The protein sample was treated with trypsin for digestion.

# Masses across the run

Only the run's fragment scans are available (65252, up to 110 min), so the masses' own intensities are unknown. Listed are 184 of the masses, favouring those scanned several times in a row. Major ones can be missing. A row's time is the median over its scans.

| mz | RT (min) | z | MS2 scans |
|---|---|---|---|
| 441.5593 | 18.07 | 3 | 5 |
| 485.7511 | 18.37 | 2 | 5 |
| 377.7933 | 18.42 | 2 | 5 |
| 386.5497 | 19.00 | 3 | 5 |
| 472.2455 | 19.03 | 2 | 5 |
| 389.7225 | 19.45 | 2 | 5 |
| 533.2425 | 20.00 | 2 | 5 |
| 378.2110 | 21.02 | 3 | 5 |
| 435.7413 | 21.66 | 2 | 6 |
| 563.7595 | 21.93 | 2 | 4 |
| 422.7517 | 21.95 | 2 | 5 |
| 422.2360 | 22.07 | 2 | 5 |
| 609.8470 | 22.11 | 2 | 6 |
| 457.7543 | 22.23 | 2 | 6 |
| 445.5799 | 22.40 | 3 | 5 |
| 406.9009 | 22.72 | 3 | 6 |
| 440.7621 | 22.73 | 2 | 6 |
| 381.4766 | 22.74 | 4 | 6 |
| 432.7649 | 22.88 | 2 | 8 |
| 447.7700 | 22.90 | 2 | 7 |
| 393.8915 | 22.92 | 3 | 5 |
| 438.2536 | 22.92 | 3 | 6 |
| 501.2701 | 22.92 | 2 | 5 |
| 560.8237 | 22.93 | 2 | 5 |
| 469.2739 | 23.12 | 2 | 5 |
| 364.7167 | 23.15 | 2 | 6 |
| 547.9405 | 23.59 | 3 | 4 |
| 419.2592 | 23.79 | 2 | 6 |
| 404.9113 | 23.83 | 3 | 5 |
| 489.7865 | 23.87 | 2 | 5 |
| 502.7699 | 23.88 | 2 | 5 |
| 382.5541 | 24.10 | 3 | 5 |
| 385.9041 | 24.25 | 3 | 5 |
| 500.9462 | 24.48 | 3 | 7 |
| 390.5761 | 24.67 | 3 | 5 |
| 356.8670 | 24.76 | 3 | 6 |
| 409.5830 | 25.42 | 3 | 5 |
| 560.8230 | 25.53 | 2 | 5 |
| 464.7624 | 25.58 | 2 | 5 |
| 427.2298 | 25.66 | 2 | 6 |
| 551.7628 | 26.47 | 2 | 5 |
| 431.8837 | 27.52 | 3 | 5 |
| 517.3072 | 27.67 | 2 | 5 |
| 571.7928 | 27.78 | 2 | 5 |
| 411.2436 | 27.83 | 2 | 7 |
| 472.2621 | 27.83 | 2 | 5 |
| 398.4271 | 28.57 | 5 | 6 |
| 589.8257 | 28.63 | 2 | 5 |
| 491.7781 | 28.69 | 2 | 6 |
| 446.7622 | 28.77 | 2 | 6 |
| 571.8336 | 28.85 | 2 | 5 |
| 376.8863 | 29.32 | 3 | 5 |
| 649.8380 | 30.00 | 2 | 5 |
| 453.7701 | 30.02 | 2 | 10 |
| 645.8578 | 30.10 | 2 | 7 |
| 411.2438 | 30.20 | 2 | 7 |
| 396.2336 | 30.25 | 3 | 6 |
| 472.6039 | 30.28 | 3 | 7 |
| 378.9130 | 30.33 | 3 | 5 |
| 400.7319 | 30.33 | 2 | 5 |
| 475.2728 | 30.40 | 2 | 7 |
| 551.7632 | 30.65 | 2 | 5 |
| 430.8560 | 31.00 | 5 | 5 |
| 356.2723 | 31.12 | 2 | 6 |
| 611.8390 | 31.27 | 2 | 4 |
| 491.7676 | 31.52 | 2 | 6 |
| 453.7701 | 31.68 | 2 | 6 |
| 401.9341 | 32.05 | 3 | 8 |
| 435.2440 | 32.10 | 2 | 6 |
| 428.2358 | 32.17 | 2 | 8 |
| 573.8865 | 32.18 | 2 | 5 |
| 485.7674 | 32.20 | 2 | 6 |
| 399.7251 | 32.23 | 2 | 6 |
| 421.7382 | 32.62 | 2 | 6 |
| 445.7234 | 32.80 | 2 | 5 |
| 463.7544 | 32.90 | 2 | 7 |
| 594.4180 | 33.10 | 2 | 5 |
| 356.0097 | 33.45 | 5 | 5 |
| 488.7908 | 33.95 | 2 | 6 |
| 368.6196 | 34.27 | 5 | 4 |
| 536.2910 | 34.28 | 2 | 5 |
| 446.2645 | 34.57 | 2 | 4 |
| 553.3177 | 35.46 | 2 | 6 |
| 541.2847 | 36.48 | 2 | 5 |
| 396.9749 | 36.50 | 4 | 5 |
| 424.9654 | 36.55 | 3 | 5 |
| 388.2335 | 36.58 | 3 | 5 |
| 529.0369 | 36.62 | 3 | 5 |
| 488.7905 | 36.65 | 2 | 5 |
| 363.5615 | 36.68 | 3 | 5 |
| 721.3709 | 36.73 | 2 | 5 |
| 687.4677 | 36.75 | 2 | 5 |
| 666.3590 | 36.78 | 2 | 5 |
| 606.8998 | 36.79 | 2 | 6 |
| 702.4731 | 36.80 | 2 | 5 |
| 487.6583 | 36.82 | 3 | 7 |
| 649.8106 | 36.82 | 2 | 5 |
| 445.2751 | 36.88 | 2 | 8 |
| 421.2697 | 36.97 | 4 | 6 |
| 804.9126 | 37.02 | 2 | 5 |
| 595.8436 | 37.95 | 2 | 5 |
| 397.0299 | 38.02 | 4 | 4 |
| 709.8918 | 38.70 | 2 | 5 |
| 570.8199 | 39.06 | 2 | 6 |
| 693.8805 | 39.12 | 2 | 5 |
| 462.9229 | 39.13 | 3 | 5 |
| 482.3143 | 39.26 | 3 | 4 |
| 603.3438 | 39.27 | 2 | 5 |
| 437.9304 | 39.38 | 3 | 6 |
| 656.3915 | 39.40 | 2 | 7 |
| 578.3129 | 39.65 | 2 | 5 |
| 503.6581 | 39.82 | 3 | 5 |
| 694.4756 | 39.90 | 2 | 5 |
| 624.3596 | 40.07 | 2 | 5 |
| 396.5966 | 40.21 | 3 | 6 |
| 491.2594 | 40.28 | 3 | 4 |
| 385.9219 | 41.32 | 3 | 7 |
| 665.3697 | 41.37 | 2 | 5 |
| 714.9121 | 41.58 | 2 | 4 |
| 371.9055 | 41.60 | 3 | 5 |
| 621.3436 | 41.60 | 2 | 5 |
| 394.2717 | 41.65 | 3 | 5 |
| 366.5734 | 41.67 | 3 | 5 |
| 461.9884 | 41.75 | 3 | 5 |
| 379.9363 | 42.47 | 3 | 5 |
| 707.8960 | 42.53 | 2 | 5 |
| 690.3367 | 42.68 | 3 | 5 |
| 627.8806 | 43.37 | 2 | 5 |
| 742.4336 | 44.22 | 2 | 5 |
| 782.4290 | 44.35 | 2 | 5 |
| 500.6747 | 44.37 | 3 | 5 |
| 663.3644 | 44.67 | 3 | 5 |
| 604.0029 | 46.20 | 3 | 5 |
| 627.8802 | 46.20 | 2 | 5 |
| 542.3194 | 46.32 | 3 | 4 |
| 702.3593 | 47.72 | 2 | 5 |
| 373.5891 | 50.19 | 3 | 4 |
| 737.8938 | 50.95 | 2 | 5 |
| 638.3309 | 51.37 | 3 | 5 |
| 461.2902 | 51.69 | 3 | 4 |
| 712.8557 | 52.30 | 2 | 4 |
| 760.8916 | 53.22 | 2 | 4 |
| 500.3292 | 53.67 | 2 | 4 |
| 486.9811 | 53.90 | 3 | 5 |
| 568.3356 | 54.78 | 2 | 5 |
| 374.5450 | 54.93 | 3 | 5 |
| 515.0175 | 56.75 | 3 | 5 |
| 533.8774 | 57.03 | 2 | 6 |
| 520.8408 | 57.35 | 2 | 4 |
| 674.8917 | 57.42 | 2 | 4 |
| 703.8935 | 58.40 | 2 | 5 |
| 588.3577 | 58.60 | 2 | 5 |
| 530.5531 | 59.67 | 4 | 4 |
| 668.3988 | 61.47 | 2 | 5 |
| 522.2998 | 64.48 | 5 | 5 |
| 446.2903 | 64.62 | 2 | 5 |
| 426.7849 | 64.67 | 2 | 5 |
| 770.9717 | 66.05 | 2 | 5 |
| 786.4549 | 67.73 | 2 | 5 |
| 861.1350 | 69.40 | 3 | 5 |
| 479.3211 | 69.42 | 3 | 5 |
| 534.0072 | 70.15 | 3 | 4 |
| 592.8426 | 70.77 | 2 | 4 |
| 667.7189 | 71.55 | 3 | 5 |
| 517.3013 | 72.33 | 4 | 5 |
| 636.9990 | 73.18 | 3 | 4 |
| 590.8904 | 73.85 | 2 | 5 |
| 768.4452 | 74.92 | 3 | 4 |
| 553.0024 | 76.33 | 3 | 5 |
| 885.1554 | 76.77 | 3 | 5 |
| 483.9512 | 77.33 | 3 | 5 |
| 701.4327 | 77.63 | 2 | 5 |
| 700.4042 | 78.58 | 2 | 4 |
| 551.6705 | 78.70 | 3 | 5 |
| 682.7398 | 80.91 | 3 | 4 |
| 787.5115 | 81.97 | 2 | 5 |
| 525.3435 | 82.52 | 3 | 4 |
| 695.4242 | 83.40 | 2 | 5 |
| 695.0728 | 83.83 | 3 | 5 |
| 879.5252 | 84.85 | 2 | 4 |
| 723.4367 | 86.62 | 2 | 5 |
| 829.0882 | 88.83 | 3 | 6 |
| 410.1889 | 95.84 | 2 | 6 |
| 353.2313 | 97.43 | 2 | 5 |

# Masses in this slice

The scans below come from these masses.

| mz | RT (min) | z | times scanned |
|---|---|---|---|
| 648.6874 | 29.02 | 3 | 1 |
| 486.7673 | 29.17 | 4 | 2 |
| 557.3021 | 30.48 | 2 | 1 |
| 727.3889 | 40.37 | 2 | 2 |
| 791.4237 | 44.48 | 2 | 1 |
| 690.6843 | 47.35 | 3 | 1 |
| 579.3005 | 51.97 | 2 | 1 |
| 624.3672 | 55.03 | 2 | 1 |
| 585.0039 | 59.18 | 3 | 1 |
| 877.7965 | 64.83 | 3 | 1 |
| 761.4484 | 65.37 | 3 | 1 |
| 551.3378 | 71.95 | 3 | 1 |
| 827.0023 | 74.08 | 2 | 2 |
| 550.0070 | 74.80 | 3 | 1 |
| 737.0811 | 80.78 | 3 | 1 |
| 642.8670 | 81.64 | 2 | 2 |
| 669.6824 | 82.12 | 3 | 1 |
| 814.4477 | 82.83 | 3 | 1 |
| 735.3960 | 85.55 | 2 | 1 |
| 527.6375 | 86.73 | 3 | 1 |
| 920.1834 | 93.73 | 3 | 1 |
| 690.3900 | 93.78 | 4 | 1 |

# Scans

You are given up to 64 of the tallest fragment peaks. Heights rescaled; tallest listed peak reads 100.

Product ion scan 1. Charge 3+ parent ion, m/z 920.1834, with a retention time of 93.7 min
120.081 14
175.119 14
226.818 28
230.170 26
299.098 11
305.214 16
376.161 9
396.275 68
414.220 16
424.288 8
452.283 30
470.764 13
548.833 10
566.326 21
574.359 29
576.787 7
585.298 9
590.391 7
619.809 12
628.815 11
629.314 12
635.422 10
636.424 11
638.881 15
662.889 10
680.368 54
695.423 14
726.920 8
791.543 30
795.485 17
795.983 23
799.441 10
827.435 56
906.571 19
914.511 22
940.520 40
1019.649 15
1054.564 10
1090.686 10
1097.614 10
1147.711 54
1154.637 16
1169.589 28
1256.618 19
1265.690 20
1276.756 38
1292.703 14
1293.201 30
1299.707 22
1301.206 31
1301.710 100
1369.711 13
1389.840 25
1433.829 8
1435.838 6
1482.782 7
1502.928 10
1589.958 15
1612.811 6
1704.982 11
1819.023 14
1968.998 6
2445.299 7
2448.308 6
Ions assigned:
| m/z | ion |
|---|---|
| 175.12 | y1+ |
| 791.54 | y4+ |
| 396.28 | y4++ |
| 906.57 | y5+ |
| 1019.65 | y6+ |
| 1090.69 | y7+ |
| 1147.71 | y8+ |
| 574.36 | y8++ |
| 1276.76 | y9+ |
| 638.88 | y9++ |
| 1389.84 | y10+ |
| 695.42 | y10++ |
| 1502.93 | y11+ |
| 1589.96 | y12+ |
| 795.49 | y12++ |
| 1704.98 | y13+ |
| 1819.02 | y14+ |
| 452.28 | b1+ |
| 566.33 | b2+ |
| 680.37 | b3+ |
| 827.44 | b4+ |
| 940.52 | b5+ |
| 1054.56 | b6+ |
| 1169.59 | b7+ |
| 1256.62 | b8+ |
| 1369.71 | b9+ |
| 1482.78 | b10+ |
| 590.39 | y2-NH3+ |
| 424.29 | a1+ |
| 799.44 | a4+ |
| 914.51 | p-NH3+++ |
| 376.16 | internal-NNF |
| 120.08 | immonium F |
| 305.21 | tag ion |
| 795.98 | y12++ isotope |
Best candidate: [TMTpro]-FNNFINDSLLEGAIDALK[TMTpro]R
Estimated probability: 0.99

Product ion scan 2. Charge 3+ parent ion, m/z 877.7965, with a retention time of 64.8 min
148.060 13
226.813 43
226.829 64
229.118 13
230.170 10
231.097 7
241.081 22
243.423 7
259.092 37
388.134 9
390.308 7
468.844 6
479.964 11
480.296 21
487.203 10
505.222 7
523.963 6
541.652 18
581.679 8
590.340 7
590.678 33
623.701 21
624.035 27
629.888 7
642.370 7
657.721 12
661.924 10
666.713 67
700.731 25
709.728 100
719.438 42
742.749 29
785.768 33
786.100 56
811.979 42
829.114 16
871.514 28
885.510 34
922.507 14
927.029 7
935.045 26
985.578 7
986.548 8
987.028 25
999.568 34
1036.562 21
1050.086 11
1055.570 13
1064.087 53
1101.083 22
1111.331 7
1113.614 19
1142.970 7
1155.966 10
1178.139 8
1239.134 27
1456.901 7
Ions assigned:
| m/z | ion |
|---|---|
| 148.06 | y1+ |
| 661.92 | b7++ |
| 719.44 | b8++ |
| 811.98 | b10++ |
| 885.51 | b11++ |
| 935.05 | b12++ |
| 999.57 | b13++ |
| 1064.09 | b14++ |
| 1113.61 | b15++ |
| 1178.14 | b16++ |
| 259.09 | y2-H2O+ |
| 388.13 | y3-H2O+ |
| 487.20 | y4-H2O+ |
| 1055.57 | b14-NH3++ |
Best candidate: [TMTpro]-RAATSVK[TMTpro]DANFVEEVEEE
Estimated probability: 0.99

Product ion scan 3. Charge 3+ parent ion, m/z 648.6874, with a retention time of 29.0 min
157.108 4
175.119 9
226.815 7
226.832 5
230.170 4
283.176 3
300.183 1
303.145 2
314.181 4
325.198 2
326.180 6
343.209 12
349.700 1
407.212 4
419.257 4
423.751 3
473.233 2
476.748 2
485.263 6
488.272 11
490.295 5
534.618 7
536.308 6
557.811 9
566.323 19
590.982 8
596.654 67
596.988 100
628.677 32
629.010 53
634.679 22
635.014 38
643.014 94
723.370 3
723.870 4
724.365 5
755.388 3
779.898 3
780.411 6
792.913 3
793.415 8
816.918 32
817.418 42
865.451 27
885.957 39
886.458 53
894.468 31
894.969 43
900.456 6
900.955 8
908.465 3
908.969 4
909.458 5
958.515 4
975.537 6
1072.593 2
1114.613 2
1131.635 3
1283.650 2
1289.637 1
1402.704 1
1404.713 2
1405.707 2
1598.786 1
Ions assigned:
| m/z | ion |
|---|---|
| 175.12 | y1+ |
| 343.21 | y3+ |
| 423.75 | y7++ |
| 975.54 | y8+ |
| 488.27 | y8++ |
| 1131.64 | y9+ |
| 566.32 | y9++ |
| 419.26 | b1+ |
| 490.30 | b2+ |
| 314.18 | b3++ |
| 349.70 | b4++ |
| 407.21 | b5++ |
| 485.26 | b6++ |
| 723.37 | b10++ |
| 157.11 | y1-H2O+ |
| 325.20 | y3-H2O+ |
| 326.18 | y3-NH3+ |
| 958.52 | y8-NH3+ |
| 1114.61 | y9-NH3+ |
| 557.81 | y9-NH3++ |
| 476.75 | b6-NH3++ |
| 792.91 | b11-NH3++ |
| 643.01 | p-NH3+++ |
| 723.87 | b10++ isotope |
Best candidate: [TMTpro]-NAHADREIAYRPAR
Estimated probability: 0.99

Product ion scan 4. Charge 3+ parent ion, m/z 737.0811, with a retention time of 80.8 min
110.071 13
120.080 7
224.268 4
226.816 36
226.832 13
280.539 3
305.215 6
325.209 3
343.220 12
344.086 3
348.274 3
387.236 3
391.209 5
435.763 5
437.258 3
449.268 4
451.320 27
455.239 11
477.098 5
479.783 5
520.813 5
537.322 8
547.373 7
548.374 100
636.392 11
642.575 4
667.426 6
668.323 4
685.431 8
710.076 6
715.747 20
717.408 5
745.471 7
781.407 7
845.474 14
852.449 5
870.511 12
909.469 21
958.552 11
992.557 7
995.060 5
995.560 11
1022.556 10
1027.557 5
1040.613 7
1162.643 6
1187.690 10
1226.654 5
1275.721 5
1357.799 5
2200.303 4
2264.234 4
Ions assigned:
| m/z | ion |
|---|---|
| 451.32 | y1+ |
| 548.37 | y2+ |
| 685.43 | y3+ |
| 343.22 | y3++ |
| 870.51 | y5+ |
| 435.76 | y5++ |
| 1040.61 | y7+ |
| 520.81 | y7++ |
| 1187.69 | y8+ |
| 1357.80 | y10+ |
| 668.32 | b3+ |
| 781.41 | b4+ |
| 852.45 | b5+ |
| 909.47 | b6+ |
| 1022.56 | b7+ |
| 1226.65 | b9+ |
| 667.43 | y3-H2O+ |
| 717.41 | b4-CH4SO+ |
| 845.47 | b6-CH4SO+ |
| 958.55 | b7-CH4SO+ |
| 1162.64 | b9-CH4SO+ |
| 1275.72 | b10-CH4SO+ |
| 715.75 | p-CH4SO+++ |
| 110.07 | immonium H |
| 120.08 | immonium F |
| 305.22 | tag ion |
Best candidate: [TMTpro]-M[Oxidation]DTLAGIFGIGQHPK[TMTpro]
Estimated probability: 0.99

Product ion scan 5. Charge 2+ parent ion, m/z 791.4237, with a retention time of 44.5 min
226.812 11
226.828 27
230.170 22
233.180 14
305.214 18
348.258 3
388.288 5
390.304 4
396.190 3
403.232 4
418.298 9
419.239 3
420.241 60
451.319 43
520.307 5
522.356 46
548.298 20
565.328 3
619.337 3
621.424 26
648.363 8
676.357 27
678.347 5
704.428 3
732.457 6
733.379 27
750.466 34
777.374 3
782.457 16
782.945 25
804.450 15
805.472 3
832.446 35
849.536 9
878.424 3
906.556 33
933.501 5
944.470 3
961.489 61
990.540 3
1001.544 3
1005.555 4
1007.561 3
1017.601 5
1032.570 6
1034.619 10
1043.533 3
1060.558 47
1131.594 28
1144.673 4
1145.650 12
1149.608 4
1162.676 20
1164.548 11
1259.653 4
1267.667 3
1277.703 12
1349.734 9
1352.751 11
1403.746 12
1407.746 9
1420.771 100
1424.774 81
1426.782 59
Ions assigned:
| m/z | ion |
|---|---|
| 403.23 | y3+ |
| 777.37 | y7+ |
| 878.42 | y8+ |
| 1164.55 | y11+ |
| 418.30 | b1+ |
| 704.43 | b4+ |
| 805.47 | b5+ |
| 1407.75 | b11+ |
| 1032.57 | b8-H2O+ |
| 390.30 | a1+ |
| 305.21 | tag ion |
Best candidate: [TMTpro]-ISQATGSTEIDR
Estimated probability: 0.90
Looks chimeric with: [TMTpro]-DQQGVEVAK[TMTpro], 2+, precursor 791.46. Ions: y1+ 451.32, y2+ 522.36, b2+ 548.30, y3+ 621.42, b3+ 676.36, b4+ 733.38, y4+ 750.47, b5+ 832.45, y5+ 849.54, y6+ 906.56, b6+ 961.49, y7+ 1034.62, b7+ 1060.56, b8+ 1131.59, y8+ 1162.68

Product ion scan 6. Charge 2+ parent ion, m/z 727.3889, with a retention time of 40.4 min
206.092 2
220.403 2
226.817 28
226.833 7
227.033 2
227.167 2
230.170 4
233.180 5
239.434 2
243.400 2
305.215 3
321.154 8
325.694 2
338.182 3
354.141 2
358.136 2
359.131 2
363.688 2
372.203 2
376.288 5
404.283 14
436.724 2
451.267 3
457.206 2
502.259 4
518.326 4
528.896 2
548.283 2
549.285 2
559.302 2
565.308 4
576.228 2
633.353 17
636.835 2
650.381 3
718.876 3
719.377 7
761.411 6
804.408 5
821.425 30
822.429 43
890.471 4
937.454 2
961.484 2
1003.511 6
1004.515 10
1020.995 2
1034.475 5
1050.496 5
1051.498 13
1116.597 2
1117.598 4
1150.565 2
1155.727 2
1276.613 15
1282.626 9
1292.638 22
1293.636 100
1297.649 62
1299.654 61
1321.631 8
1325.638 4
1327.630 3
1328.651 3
Ions assigned:
| m/z | ion |
|---|---|
| 338.18 | y2+ |
| 451.27 | y3+ |
| 565.31 | y4+ |
| 821.43 | y6+ |
| 1050.50 | y8+ |
| 404.28 | b1+ |
| 518.33 | b2+ |
| 633.35 | b3+ |
| 761.41 | b4+ |
| 1003.51 | b6+ |
| 1116.60 | b7+ |
| 321.15 | y2-NH3+ |
| 548.28 | y4-NH3+ |
| 376.29 | a1+ |
| 718.88 | p-NH3++ |
| 305.22 | tag ion |
Best candidate: [TMTpro]-VNDQQNIYR
Estimated probability: 0.99

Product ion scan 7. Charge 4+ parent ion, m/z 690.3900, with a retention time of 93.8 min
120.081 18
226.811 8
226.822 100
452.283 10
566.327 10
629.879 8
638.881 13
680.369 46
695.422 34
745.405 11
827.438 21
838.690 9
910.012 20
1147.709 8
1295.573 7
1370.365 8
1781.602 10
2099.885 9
Same neutral mass as scan 1, in a different charge state and at about the same time. Shared peaks include scan 1's b1+, b2+, b3+, b4+, y8+, y9++ and y10++.
Ions assigned:
| m/z | ion |
|---|---|
| 1147.71 | y8+ |
| 638.88 | y9++ |
| 695.42 | y10++ |
| 910.01 | y14++ |
| 452.28 | b1+ |
| 566.33 | b2+ |
| 680.37 | b3+ |
| 827.44 | b4+ |
| 629.88 | y9-H2O++ |
| 120.08 | immonium F |
Best candidate: [TMTpro]-FNNFINDSLLEGAIDALK[TMTpro]R
Estimated probability: 0.90

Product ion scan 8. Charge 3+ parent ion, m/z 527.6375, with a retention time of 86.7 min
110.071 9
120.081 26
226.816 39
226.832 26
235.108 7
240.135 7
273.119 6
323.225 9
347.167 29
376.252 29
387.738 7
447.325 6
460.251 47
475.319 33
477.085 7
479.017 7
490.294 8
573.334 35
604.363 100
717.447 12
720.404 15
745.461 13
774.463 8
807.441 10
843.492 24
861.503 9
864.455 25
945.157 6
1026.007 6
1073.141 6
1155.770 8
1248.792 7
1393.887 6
Ions assigned:
| m/z | ion |
|---|---|
| 347.17 | y3+ |
| 460.25 | y4+ |
| 573.33 | y5+ |
| 720.40 | y6+ |
| 807.44 | y7+ |
| 864.46 | y8+ |
| 376.25 | b1+ |
| 475.32 | b2+ |
| 604.36 | b3+ |
| 717.45 | b4+ |
| 774.46 | b5+ |
| 861.50 | b6+ |
| 273.12 | y2-NH3+ |
| 843.49 | b6-H2O+ |
| 447.33 | a2+ |
| 235.11 | internal-SF |
| 120.08 | immonium F |
Best candidate: [TMTpro]-AVEIGSFLLGRD
Estimated probability: 0.99

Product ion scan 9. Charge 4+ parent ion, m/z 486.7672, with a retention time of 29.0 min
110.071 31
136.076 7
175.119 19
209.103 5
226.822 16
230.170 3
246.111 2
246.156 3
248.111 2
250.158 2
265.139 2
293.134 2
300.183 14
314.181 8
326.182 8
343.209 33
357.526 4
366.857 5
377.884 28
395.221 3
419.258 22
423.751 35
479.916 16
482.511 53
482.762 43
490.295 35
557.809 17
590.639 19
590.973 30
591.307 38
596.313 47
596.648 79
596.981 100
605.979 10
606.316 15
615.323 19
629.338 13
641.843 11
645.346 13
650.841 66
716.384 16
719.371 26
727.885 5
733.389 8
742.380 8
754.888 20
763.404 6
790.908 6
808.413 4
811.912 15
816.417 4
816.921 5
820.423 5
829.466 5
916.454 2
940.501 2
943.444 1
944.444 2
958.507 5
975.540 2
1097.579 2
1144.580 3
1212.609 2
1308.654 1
The same neutral mass as scan 3, in a different charge state and at about the same time. Shared peaks include that scan's b1+, b2+, b3++, y1+, y3+, y7++ and y8+.
Ions assigned:
| m/z | ion |
|---|---|
| 175.12 | y1+ |
| 246.16 | y2+ |
| 343.21 | y3+ |
| 250.16 | y4++ |
| 423.75 | y7++ |
| 975.54 | y8+ |
| 377.88 | y9+++ |
| 727.89 | y12++ |
| 763.40 | y13++ |
| 419.26 | b1+ |
| 490.30 | b2+ |
| 314.18 | b3++ |
| 366.86 | b7+++ |
| 641.84 | b9++ |
| 326.18 | y3-NH3+ |
| 645.35 | y5-NH3+ |
| 716.38 | y6-NH3+ |
| 829.47 | y7-NH3+ |
| 958.51 | y8-NH3+ |
| 557.81 | y9-NH3++ |
| 615.32 | y10-NH3++ |
| 650.84 | y11-NH3++ |
| 719.37 | y12-NH3++ |
| 754.89 | y13-NH3++ |
| 482.51 | p-NH3++++ |
| 209.10 | internal-AH |
| 110.07 | immonium H |
| 136.08 | immonium Y |
| 482.76 | p-NH3++++ isotope |
Best candidate: [TMTpro]-NAHADREIAYRPAR
Estimated probability: 0.99

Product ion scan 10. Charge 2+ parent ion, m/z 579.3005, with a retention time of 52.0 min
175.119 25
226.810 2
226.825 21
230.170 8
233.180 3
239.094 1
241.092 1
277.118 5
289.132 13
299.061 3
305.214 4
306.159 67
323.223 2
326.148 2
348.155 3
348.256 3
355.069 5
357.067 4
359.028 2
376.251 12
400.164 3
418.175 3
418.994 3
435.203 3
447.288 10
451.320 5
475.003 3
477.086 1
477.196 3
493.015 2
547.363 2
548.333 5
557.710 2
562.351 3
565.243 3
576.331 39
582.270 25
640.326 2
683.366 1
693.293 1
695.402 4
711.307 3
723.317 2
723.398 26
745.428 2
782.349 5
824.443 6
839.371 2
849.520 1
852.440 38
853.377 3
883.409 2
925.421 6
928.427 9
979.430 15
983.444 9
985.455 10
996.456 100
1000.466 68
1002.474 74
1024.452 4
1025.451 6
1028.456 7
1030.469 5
Ions assigned:
| m/z | ion |
|---|---|
| 175.12 | y1+ |
| 306.16 | y2+ |
| 435.20 | y3+ |
| 582.27 | y4+ |
| 711.31 | y5+ |
| 782.35 | y6+ |
| 376.25 | b1+ |
| 447.29 | b2+ |
| 576.33 | b3+ |
| 723.40 | b4+ |
| 852.44 | b5+ |
| 289.13 | y2-NH3+ |
| 418.18 | y3-NH3+ |
| 565.24 | y4-NH3+ |
| 348.26 | a1+ |
| 548.33 | a3+ |
| 695.40 | a4+ |
| 824.44 | a5+ |
| 348.16 | internal-AEF |
| 477.20 | internal-AEFE |
| 305.21 | tag ion |
Best candidate: [TMTpro]-AAEFEMR
Estimated probability: 0.99

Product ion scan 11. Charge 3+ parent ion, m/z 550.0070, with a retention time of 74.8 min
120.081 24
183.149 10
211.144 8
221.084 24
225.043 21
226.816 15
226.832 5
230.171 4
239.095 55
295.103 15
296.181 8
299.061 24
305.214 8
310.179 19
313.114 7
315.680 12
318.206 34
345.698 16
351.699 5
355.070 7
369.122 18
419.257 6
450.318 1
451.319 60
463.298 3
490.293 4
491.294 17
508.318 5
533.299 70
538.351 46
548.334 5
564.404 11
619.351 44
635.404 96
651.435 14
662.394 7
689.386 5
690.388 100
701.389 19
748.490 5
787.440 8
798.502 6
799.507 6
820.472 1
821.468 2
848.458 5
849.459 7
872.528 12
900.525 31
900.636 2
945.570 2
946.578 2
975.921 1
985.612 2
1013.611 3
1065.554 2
Ions assigned:
| m/z | ion |
|---|---|
| 451.32 | y1+ |
| 538.35 | y2+ |
| 635.40 | y3+ |
| 318.21 | y3++ |
| 748.49 | y4+ |
| 491.29 | b1+ |
| 619.35 | b2+ |
| 690.39 | b3+ |
| 787.44 | b4+ |
| 900.53 | b5+ |
| 1013.61 | b6+ |
| 463.30 | a1+ |
| 662.39 | a3+ |
| 872.53 | a5+ |
| 985.61 | a6+ |
| 183.15 | internal-PI-CO |
| 211.14 | internal-PI |
| 305.21 | tag ion |
Best candidate: [TMTpro]-WQAPIIPSK[TMTpro]
Estimated probability: 0.99
Looks chimeric with: [TMTpro]-NNPAFFSIK[TMTpro], 3+, precursor 549.32. Ions: b2+ 533.30, y2+ 564.40, y3+ 651.44, b4+ 701.39, y4+ 798.50, b5+ 848.46, y5+ 945.57

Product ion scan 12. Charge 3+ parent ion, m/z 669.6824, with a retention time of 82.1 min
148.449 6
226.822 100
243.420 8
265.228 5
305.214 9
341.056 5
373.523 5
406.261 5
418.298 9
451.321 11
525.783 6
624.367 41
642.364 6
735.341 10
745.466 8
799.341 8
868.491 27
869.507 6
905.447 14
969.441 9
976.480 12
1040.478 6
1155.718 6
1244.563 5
Ions assigned:
| m/z | ion |
|---|---|
| 799.34 | y6+ |
| 969.44 | y8+ |
| 1040.48 | y9+ |
| 406.26 | b1+ |
| 624.37 | b3+ |
| 868.49 | b5+ |
| 735.34 | y6-CH4SO+ |
| 905.45 | y8-CH4SO+ |
| 976.48 | y9-CH4SO+ |
| 305.21 | tag ion |
Best candidate: [TMTpro]-TFAPFVAGIGEM[Oxidation]QYR
Estimated probability: 0.90

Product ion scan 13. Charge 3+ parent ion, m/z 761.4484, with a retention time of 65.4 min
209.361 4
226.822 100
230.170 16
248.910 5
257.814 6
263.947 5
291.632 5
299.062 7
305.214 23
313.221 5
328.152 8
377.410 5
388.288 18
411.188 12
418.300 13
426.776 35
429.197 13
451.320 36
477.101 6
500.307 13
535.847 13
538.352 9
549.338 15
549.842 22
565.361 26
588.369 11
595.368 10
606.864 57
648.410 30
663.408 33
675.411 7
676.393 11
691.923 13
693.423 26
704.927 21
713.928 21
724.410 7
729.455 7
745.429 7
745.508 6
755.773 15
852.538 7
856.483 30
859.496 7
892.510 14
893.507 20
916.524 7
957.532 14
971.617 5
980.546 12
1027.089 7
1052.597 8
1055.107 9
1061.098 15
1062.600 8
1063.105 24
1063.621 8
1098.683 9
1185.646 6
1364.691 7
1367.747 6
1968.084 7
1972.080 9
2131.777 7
Ions assigned:
| m/z | ion |
|---|---|
| 451.32 | y1+ |
| 565.36 | y2+ |
| 693.42 | y3+ |
| 856.48 | y4+ |
| 957.53 | y5+ |
| 852.54 | b2+ |
| 426.78 | b2++ |
| 500.31 | b3++ |
| 1098.68 | b4+ |
| 549.84 | b4++ |
| 606.86 | b5++ |
| 663.41 | b6++ |
| 713.93 | b7++ |
| 859.50 | b9++ |
| 916.52 | b10++ |
| 675.41 | y3-H2O+ |
| 676.39 | y3-NH3+ |
| 1052.60 | y6-H2O+ |
| 704.93 | b7-H2O++ |
| 971.62 | a3+ |
| 755.77 | p-NH3+++ |
| 305.21 | tag ion |
Best candidate: [TMTpro]-K[TMTpro]DFVNLTYQNK[TMTpro]
Estimated probability: 0.99

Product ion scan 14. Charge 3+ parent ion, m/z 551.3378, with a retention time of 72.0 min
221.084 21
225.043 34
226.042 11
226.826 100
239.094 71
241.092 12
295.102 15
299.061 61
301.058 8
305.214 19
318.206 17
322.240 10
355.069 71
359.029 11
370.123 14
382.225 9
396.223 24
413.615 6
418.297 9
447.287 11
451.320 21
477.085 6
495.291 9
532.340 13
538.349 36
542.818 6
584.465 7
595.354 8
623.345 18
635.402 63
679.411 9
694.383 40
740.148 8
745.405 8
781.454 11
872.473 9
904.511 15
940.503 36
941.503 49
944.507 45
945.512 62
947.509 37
Compared with scan 11, this peptide measures about 3.99 Da heavier. Recurring here: scan 11's y1+, y2+, y3+ and y3++. Moved by the same mass: scan 11's b1+ to 495.29, b2+ to 623.35, b3+ to 694.38, b5+ to 904.51.
Ions assigned:
| m/z | ion |
|---|---|
| 451.32 | y1+ |
| 538.35 | y2+ |
| 635.40 | y3+ |
| 318.21 | y3++ |
| 495.29 | b1+ |
| 623.35 | b2+ |
| 694.38 | b3+ |
| 904.51 | b5+ |
| 595.35 | a2+ |
| 305.21 | tag ion |
Best candidate: [TMTpro]-W[Trp->Kynurenin]QAPIIPSK[TMTpro]
Estimated probability: 0.90

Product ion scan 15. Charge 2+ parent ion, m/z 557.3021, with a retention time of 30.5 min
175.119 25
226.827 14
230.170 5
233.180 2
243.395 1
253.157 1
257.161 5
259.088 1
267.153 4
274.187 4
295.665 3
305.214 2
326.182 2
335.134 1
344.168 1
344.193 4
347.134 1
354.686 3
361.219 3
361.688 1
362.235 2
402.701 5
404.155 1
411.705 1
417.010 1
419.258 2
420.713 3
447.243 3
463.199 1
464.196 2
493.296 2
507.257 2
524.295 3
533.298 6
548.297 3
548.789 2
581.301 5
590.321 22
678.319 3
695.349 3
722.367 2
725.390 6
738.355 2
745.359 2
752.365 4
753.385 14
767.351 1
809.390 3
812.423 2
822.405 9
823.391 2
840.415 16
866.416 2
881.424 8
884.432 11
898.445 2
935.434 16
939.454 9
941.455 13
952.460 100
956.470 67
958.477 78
Ions assigned:
| m/z | ion |
|---|---|
| 175.12 | y1+ |
| 274.19 | y2+ |
| 361.22 | y3+ |
| 581.30 | y5+ |
| 695.35 | y6+ |
| 752.37 | y7+ |
| 362.24 | b1+ |
| 419.26 | b2+ |
| 533.30 | b3+ |
| 590.32 | b4+ |
| 753.39 | b5+ |
| 840.42 | b6+ |
| 257.16 | y2-NH3+ |
| 344.19 | y3-NH3+ |
| 507.26 | y4-NH3+ |
| 678.32 | y6-NH3+ |
| 822.41 | b6-H2O+ |
| 823.39 | b6-NH3+ |
| 725.39 | a5+ |
| 812.42 | a6+ |
| 548.30 | p-H2O++ |
| 548.79 | p-NH3++ |
| 335.13 | internal-NGY |
| 305.21 | tag ion |
Best candidate: [TMTpro]-GGNGYSVR
Estimated probability: 0.99

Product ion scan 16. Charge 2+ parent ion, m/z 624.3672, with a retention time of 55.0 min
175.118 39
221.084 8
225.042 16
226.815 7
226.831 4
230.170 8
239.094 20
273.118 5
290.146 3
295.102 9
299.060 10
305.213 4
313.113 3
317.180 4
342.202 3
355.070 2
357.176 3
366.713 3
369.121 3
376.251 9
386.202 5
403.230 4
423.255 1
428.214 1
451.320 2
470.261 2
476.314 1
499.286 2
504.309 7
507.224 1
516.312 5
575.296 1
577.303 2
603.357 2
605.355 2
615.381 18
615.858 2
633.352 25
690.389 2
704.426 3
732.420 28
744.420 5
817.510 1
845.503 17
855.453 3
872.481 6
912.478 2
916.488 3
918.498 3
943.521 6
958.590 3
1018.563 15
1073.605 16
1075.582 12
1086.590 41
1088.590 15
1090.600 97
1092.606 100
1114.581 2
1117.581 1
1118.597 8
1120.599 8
Ions assigned:
| m/z | ion |
|---|---|
| 175.12 | y1+ |
| 290.15 | y2+ |
| 403.23 | y3+ |
| 516.31 | y4+ |
| 615.38 | y5+ |
| 744.42 | y6+ |
| 872.48 | y7+ |
| 376.25 | b1+ |
| 504.31 | b2+ |
| 633.35 | b3+ |
| 732.42 | b4+ |
| 845.50 | b5+ |
| 958.59 | b6+ |
| 1073.61 | b7+ |
| 273.12 | y2-NH3+ |
| 386.20 | y3-NH3+ |
| 499.29 | y4-NH3+ |
| 855.45 | y7-NH3+ |
| 476.31 | a2+ |
| 605.36 | a3+ |
| 704.43 | a4+ |
| 817.51 | a5+ |
| 615.86 | p-NH3++ |
| 342.20 | internal-EVL |
| 357.18 | internal-QEV |
| 470.26 | internal-QEVL |
| 305.21 | tag ion |
Best candidate: [TMTpro]-AQEVLLDR
Estimated probability: 0.99

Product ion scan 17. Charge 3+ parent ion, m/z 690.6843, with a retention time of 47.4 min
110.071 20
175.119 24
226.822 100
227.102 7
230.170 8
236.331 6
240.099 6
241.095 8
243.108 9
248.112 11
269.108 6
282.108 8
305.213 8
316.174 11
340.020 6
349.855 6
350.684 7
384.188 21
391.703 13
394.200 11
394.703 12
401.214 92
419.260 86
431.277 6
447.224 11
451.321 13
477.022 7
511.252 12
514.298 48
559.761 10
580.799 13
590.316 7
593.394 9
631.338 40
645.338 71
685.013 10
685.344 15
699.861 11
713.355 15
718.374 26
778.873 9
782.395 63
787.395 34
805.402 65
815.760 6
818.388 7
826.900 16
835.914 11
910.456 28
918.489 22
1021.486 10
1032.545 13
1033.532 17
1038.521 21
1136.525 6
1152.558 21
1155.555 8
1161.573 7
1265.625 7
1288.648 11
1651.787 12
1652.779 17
Ions assigned:
| m/z | ion |
|---|---|
| 175.12 | y1+ |
| 401.21 | y3+ |
| 514.30 | y4+ |
| 645.34 | y5+ |
| 782.40 | y6+ |
| 391.70 | y6++ |
| 910.46 | y7+ |
| 1038.52 | y8+ |
| 1152.56 | y9+ |
| 1651.79 | y14+ |
| 419.26 | b1+ |
| 631.34 | b3+ |
| 718.37 | b4+ |
| 805.40 | b5+ |
| 918.49 | b6+ |
| 1288.65 | b9+ |
| 713.36 | b10++ |
| 778.87 | b11++ |
| 384.19 | y3-NH3+ |
| 447.22 | y7-NH3++ |
| 1021.49 | y8-NH3+ |
| 511.25 | y8-NH3++ |
| 787.40 | b5-H2O+ |
| 826.90 | b12-NH3++ |
| 685.01 | p-NH3+++ |
| 227.10 | internal-PE |
| 243.11 | internal-NQ |
| 269.11 | internal-HM |
| 110.07 | immonium H |
| 305.21 | tag ion |
| 685.34 | p-NH3+++ isotope |
| 1652.78 | y14+ isotope |
Best candidate: [TMTpro]-NPDSSLNQQHMLPER
Estimated probability: 0.99

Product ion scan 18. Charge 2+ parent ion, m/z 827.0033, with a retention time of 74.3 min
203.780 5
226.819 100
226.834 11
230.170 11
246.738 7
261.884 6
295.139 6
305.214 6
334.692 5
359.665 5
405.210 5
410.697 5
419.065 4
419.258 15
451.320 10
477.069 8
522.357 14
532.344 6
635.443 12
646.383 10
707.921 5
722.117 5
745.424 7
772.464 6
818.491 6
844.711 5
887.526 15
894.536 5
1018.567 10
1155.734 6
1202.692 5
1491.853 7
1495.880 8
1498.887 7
Ions assigned:
| m/z | ion |
|---|---|
| 451.32 | y1+ |
| 522.36 | y2+ |
| 635.44 | y3+ |
| 894.54 | y5+ |
| 419.26 | b1+ |
| 532.34 | b2+ |
| 646.38 | b3+ |
| 887.53 | b5+ |
| 1018.57 | b6+ |
| 1202.69 | b8+ |
| 818.49 | p-NH3++ |
| 305.21 | tag ion |
Best candidate: [TMTpro]-NINLQMIAK[TMTpro]
Estimated probability: 0.99

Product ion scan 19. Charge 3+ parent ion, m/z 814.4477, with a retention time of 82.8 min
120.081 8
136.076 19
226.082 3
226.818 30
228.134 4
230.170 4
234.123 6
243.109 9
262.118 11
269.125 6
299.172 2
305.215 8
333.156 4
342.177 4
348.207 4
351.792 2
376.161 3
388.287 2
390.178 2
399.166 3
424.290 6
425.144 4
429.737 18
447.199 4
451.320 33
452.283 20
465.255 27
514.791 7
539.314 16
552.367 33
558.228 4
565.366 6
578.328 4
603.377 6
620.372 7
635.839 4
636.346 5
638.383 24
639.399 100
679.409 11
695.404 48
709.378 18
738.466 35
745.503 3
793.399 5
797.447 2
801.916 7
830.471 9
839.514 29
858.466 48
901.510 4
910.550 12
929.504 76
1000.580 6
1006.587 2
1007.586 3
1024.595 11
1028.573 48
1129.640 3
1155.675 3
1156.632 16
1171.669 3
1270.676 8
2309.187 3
Ions assigned:
| m/z | ion |
|---|---|
| 451.32 | y1+ |
| 552.37 | y2+ |
| 639.40 | y3+ |
| 738.47 | y4+ |
| 839.51 | y5+ |
| 910.55 | y6+ |
| 1024.60 | y7+ |
| 1171.67 | y8+ |
| 452.28 | b1+ |
| 539.31 | b2+ |
| 638.38 | b3+ |
| 695.40 | b4+ |
| 858.47 | b5+ |
| 929.50 | b6+ |
| 1028.57 | b7+ |
| 1156.63 | b8+ |
| 1270.68 | b9+ |
| 1006.59 | y7-H2O+ |
| 620.37 | b3-H2O+ |
| 424.29 | a1+ |
| 830.47 | a5+ |
| 901.51 | a6+ |
| 1000.58 | a7+ |
| 228.13 | internal-VQ |
| 234.12 | internal-NF-CO |
| 243.11 | internal-QN |
| 262.12 | internal-NF |
| 299.17 | internal-AVQ |
| 333.16 | internal-FNA |
| 342.18 | internal-VQN |
| 376.16 | internal-NFN |
| 390.18 | internal-QNF |
| 447.20 | internal-NFNA |
| 120.08 | immonium F |
| 136.08 | immonium Y |
| 305.22 | tag ion |
| 1007.59 | y7-H2O+ isotope |
Best candidate: [TMTpro]-FSVGYAVQNFNATVSTK[TMTpro]
Estimated probability: 0.99

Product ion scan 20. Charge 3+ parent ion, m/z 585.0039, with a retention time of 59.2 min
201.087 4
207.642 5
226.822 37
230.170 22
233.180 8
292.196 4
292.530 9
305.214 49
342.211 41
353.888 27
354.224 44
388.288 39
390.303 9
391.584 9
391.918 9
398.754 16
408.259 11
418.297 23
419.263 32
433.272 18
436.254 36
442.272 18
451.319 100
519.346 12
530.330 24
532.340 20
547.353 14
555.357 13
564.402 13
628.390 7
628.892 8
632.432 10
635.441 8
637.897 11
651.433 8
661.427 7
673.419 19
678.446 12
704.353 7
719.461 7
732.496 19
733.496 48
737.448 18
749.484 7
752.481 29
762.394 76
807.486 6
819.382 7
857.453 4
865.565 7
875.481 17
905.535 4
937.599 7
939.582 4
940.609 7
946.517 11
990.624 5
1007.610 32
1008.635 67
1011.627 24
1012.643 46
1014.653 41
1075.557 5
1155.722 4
Ions assigned:
| m/z | ion |
|---|---|
| 451.32 | y1+ |
| 564.40 | y2+ |
| 678.45 | y3+ |
| 807.49 | y4+ |
| 433.27 | b1+ |
| 532.34 | b2+ |
| 762.39 | b4+ |
| 875.48 | b5+ |
| 946.52 | b6+ |
| 1075.56 | b7+ |
| 305.21 | tag ion |
Best candidate: [TMTpro]-QVN[Deamidated]DIAENIK[TMTpro]
Estimated probability: 0.95

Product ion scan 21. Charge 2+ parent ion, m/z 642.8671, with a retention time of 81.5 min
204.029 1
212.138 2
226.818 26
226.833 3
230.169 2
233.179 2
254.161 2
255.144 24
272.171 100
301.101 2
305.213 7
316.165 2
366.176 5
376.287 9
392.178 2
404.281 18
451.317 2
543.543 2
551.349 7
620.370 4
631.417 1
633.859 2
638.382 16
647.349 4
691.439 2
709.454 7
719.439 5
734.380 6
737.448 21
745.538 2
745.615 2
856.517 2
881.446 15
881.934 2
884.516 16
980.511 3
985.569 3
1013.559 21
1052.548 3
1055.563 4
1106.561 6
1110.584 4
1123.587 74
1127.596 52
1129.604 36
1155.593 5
Ions assigned:
| m/z | ion |
|---|---|
| 272.17 | y2+ |
| 647.35 | y5+ |
| 734.38 | y6+ |
| 881.45 | y7+ |
| 404.28 | b1+ |
| 551.35 | b2+ |
| 638.38 | b3+ |
| 737.45 | b4+ |
| 884.52 | b5+ |
| 1013.56 | b6+ |
| 254.16 | y2-H2O+ |
| 255.14 | y2-NH3+ |
| 620.37 | b3-H2O+ |
| 719.44 | b4-H2O+ |
| 376.29 | a1+ |
| 709.45 | a4+ |
| 856.52 | a5+ |
| 985.57 | a6+ |
| 633.86 | p-H2O++ |
| 305.21 | tag ion |
Best candidate: [TMTpro]-VFSVFEPR
Estimated probability: 0.99

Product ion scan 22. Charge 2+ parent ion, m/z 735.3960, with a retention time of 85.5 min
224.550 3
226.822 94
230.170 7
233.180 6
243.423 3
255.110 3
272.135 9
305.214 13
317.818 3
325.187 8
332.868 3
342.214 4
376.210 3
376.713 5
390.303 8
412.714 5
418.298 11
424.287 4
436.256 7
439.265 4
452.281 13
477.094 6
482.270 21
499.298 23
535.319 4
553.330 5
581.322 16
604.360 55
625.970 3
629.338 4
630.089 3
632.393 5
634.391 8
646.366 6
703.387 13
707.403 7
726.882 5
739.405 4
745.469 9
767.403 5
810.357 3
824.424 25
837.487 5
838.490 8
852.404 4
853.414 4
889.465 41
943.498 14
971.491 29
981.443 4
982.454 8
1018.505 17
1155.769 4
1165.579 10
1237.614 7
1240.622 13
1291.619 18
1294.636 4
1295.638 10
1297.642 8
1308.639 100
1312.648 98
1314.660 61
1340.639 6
Ions assigned:
| m/z | ion |
|---|---|
| 499.30 | y4+ |
| 646.37 | y5+ |
| 703.39 | y6+ |
| 889.47 | y7+ |
| 1018.51 | y8+ |
| 452.28 | b1+ |
| 581.32 | b2+ |
| 767.40 | b3+ |
| 824.42 | b4+ |
| 971.49 | b5+ |
| 272.14 | y2-NH3+ |
| 482.27 | y4-NH3+ |
| 629.34 | y5-NH3+ |
| 424.29 | a1+ |
| 553.33 | a2+ |
| 739.41 | a3+ |
| 943.50 | a5+ |
| 726.88 | p-NH3++ |
| 325.19 | internal-PLN |
| 305.21 | tag ion |
Best candidate: [TMTpro]-FEWGFPLNR
Estimated probability: 0.99

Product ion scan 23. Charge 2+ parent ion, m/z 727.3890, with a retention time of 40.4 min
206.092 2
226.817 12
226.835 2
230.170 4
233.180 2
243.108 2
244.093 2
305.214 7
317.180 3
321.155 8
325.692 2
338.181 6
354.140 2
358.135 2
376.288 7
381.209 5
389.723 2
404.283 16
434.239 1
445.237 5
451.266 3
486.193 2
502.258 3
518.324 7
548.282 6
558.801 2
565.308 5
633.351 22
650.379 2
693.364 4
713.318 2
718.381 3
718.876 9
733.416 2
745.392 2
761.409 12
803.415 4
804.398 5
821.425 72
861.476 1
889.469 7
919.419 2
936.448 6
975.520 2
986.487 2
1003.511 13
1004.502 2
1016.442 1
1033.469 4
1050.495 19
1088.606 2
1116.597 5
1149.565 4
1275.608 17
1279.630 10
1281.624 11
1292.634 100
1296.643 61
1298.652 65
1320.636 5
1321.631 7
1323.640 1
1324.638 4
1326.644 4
Same precursor as scan 6 and at about the same time. The peaks in common include scan 6's b4+, b6+, b7+, y2+, y3+, y4+, y6+ and y8+.
Ions assigned:
| m/z | ion |
|---|---|
| 338.18 | y2+ |
| 451.27 | y3+ |
| 565.31 | y4+ |
| 693.36 | y5+ |
| 821.43 | y6+ |
| 936.45 | y7+ |
| 1050.50 | y8+ |
| 404.28 | b1+ |
| 518.32 | b2+ |
| 633.35 | b3+ |
| 761.41 | b4+ |
| 889.47 | b5+ |
| 1003.51 | b6+ |
| 1116.60 | b7+ |
| 321.16 | y2-NH3+ |
| 434.24 | y3-NH3+ |
| 548.28 | y4-NH3+ |
| 804.40 | y6-NH3+ |
| 919.42 | y7-NH3+ |
| 1033.47 | y8-NH3+ |
| 986.49 | b6-NH3+ |
| 376.29 | a1+ |
| 733.42 | a4+ |
| 861.48 | a5+ |
| 975.52 | a6+ |
| 1088.61 | a7+ |
| 718.38 | p-H2O++ |
| 718.88 | p-NH3++ |
| 358.14 | internal-NDQ |
| 486.19 | internal-NDQQ |
| 305.21 | tag ion |
Best candidate: [TMTpro]-VNDQQNIYR
Estimated probability: 0.99

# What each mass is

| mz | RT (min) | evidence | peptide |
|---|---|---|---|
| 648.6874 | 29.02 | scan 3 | [TMTpro]-NAHADREIAYRPAR |
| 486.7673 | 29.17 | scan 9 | [TMTpro]-NAHADREIAYRPAR |
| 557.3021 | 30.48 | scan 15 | [TMTpro]-GGNGYSVR |
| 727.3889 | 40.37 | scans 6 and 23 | [TMTpro]-VNDQQNIYR |
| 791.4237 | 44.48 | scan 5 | [TMTpro]-ISQATGSTEIDR |
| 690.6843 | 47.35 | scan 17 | [TMTpro]-NPDSSLNQQHMLPER |
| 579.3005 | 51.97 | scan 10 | [TMTpro]-AAEFEMR |
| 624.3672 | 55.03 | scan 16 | [TMTpro]-AQEVLLDR |
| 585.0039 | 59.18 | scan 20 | [TMTpro]-QVN[Deamidated]DIAENIK[TMTpro] |
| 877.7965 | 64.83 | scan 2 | [TMTpro]-RAATSVK[TMTpro]DANFVEEVEEE |
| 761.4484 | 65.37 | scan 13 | [TMTpro]-K[TMTpro]DFVNLTYQNK[TMTpro] |
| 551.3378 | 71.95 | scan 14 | [TMTpro]-W[Trp->Kynurenin]QAPIIPSK[TMTpro] |
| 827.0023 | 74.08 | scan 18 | [TMTpro]-NINLQMIAK[TMTpro] |
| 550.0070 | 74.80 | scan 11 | [TMTpro]-WQAPIIPSK[TMTpro] |
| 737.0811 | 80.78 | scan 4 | [TMTpro]-M[Oxidation]DTLAGIFGIGQHPK[TMTpro] |
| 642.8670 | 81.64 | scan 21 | [TMTpro]-VFSVFEPR |
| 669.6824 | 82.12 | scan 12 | [TMTpro]-TFAPFVAGIGEM[Oxidation]QYR |
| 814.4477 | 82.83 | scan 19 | [TMTpro]-FSVGYAVQNFNATVSTK[TMTpro] |
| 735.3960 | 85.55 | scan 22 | [TMTpro]-FEWGFPLNR |
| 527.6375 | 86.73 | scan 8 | [TMTpro]-AVEIGSFLLGRD |
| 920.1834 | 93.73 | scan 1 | [TMTpro]-FNNFINDSLLEGAIDALK[TMTpro]R |
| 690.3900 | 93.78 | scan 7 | [TMTpro]-FNNFINDSLLEGAIDALK[TMTpro]R |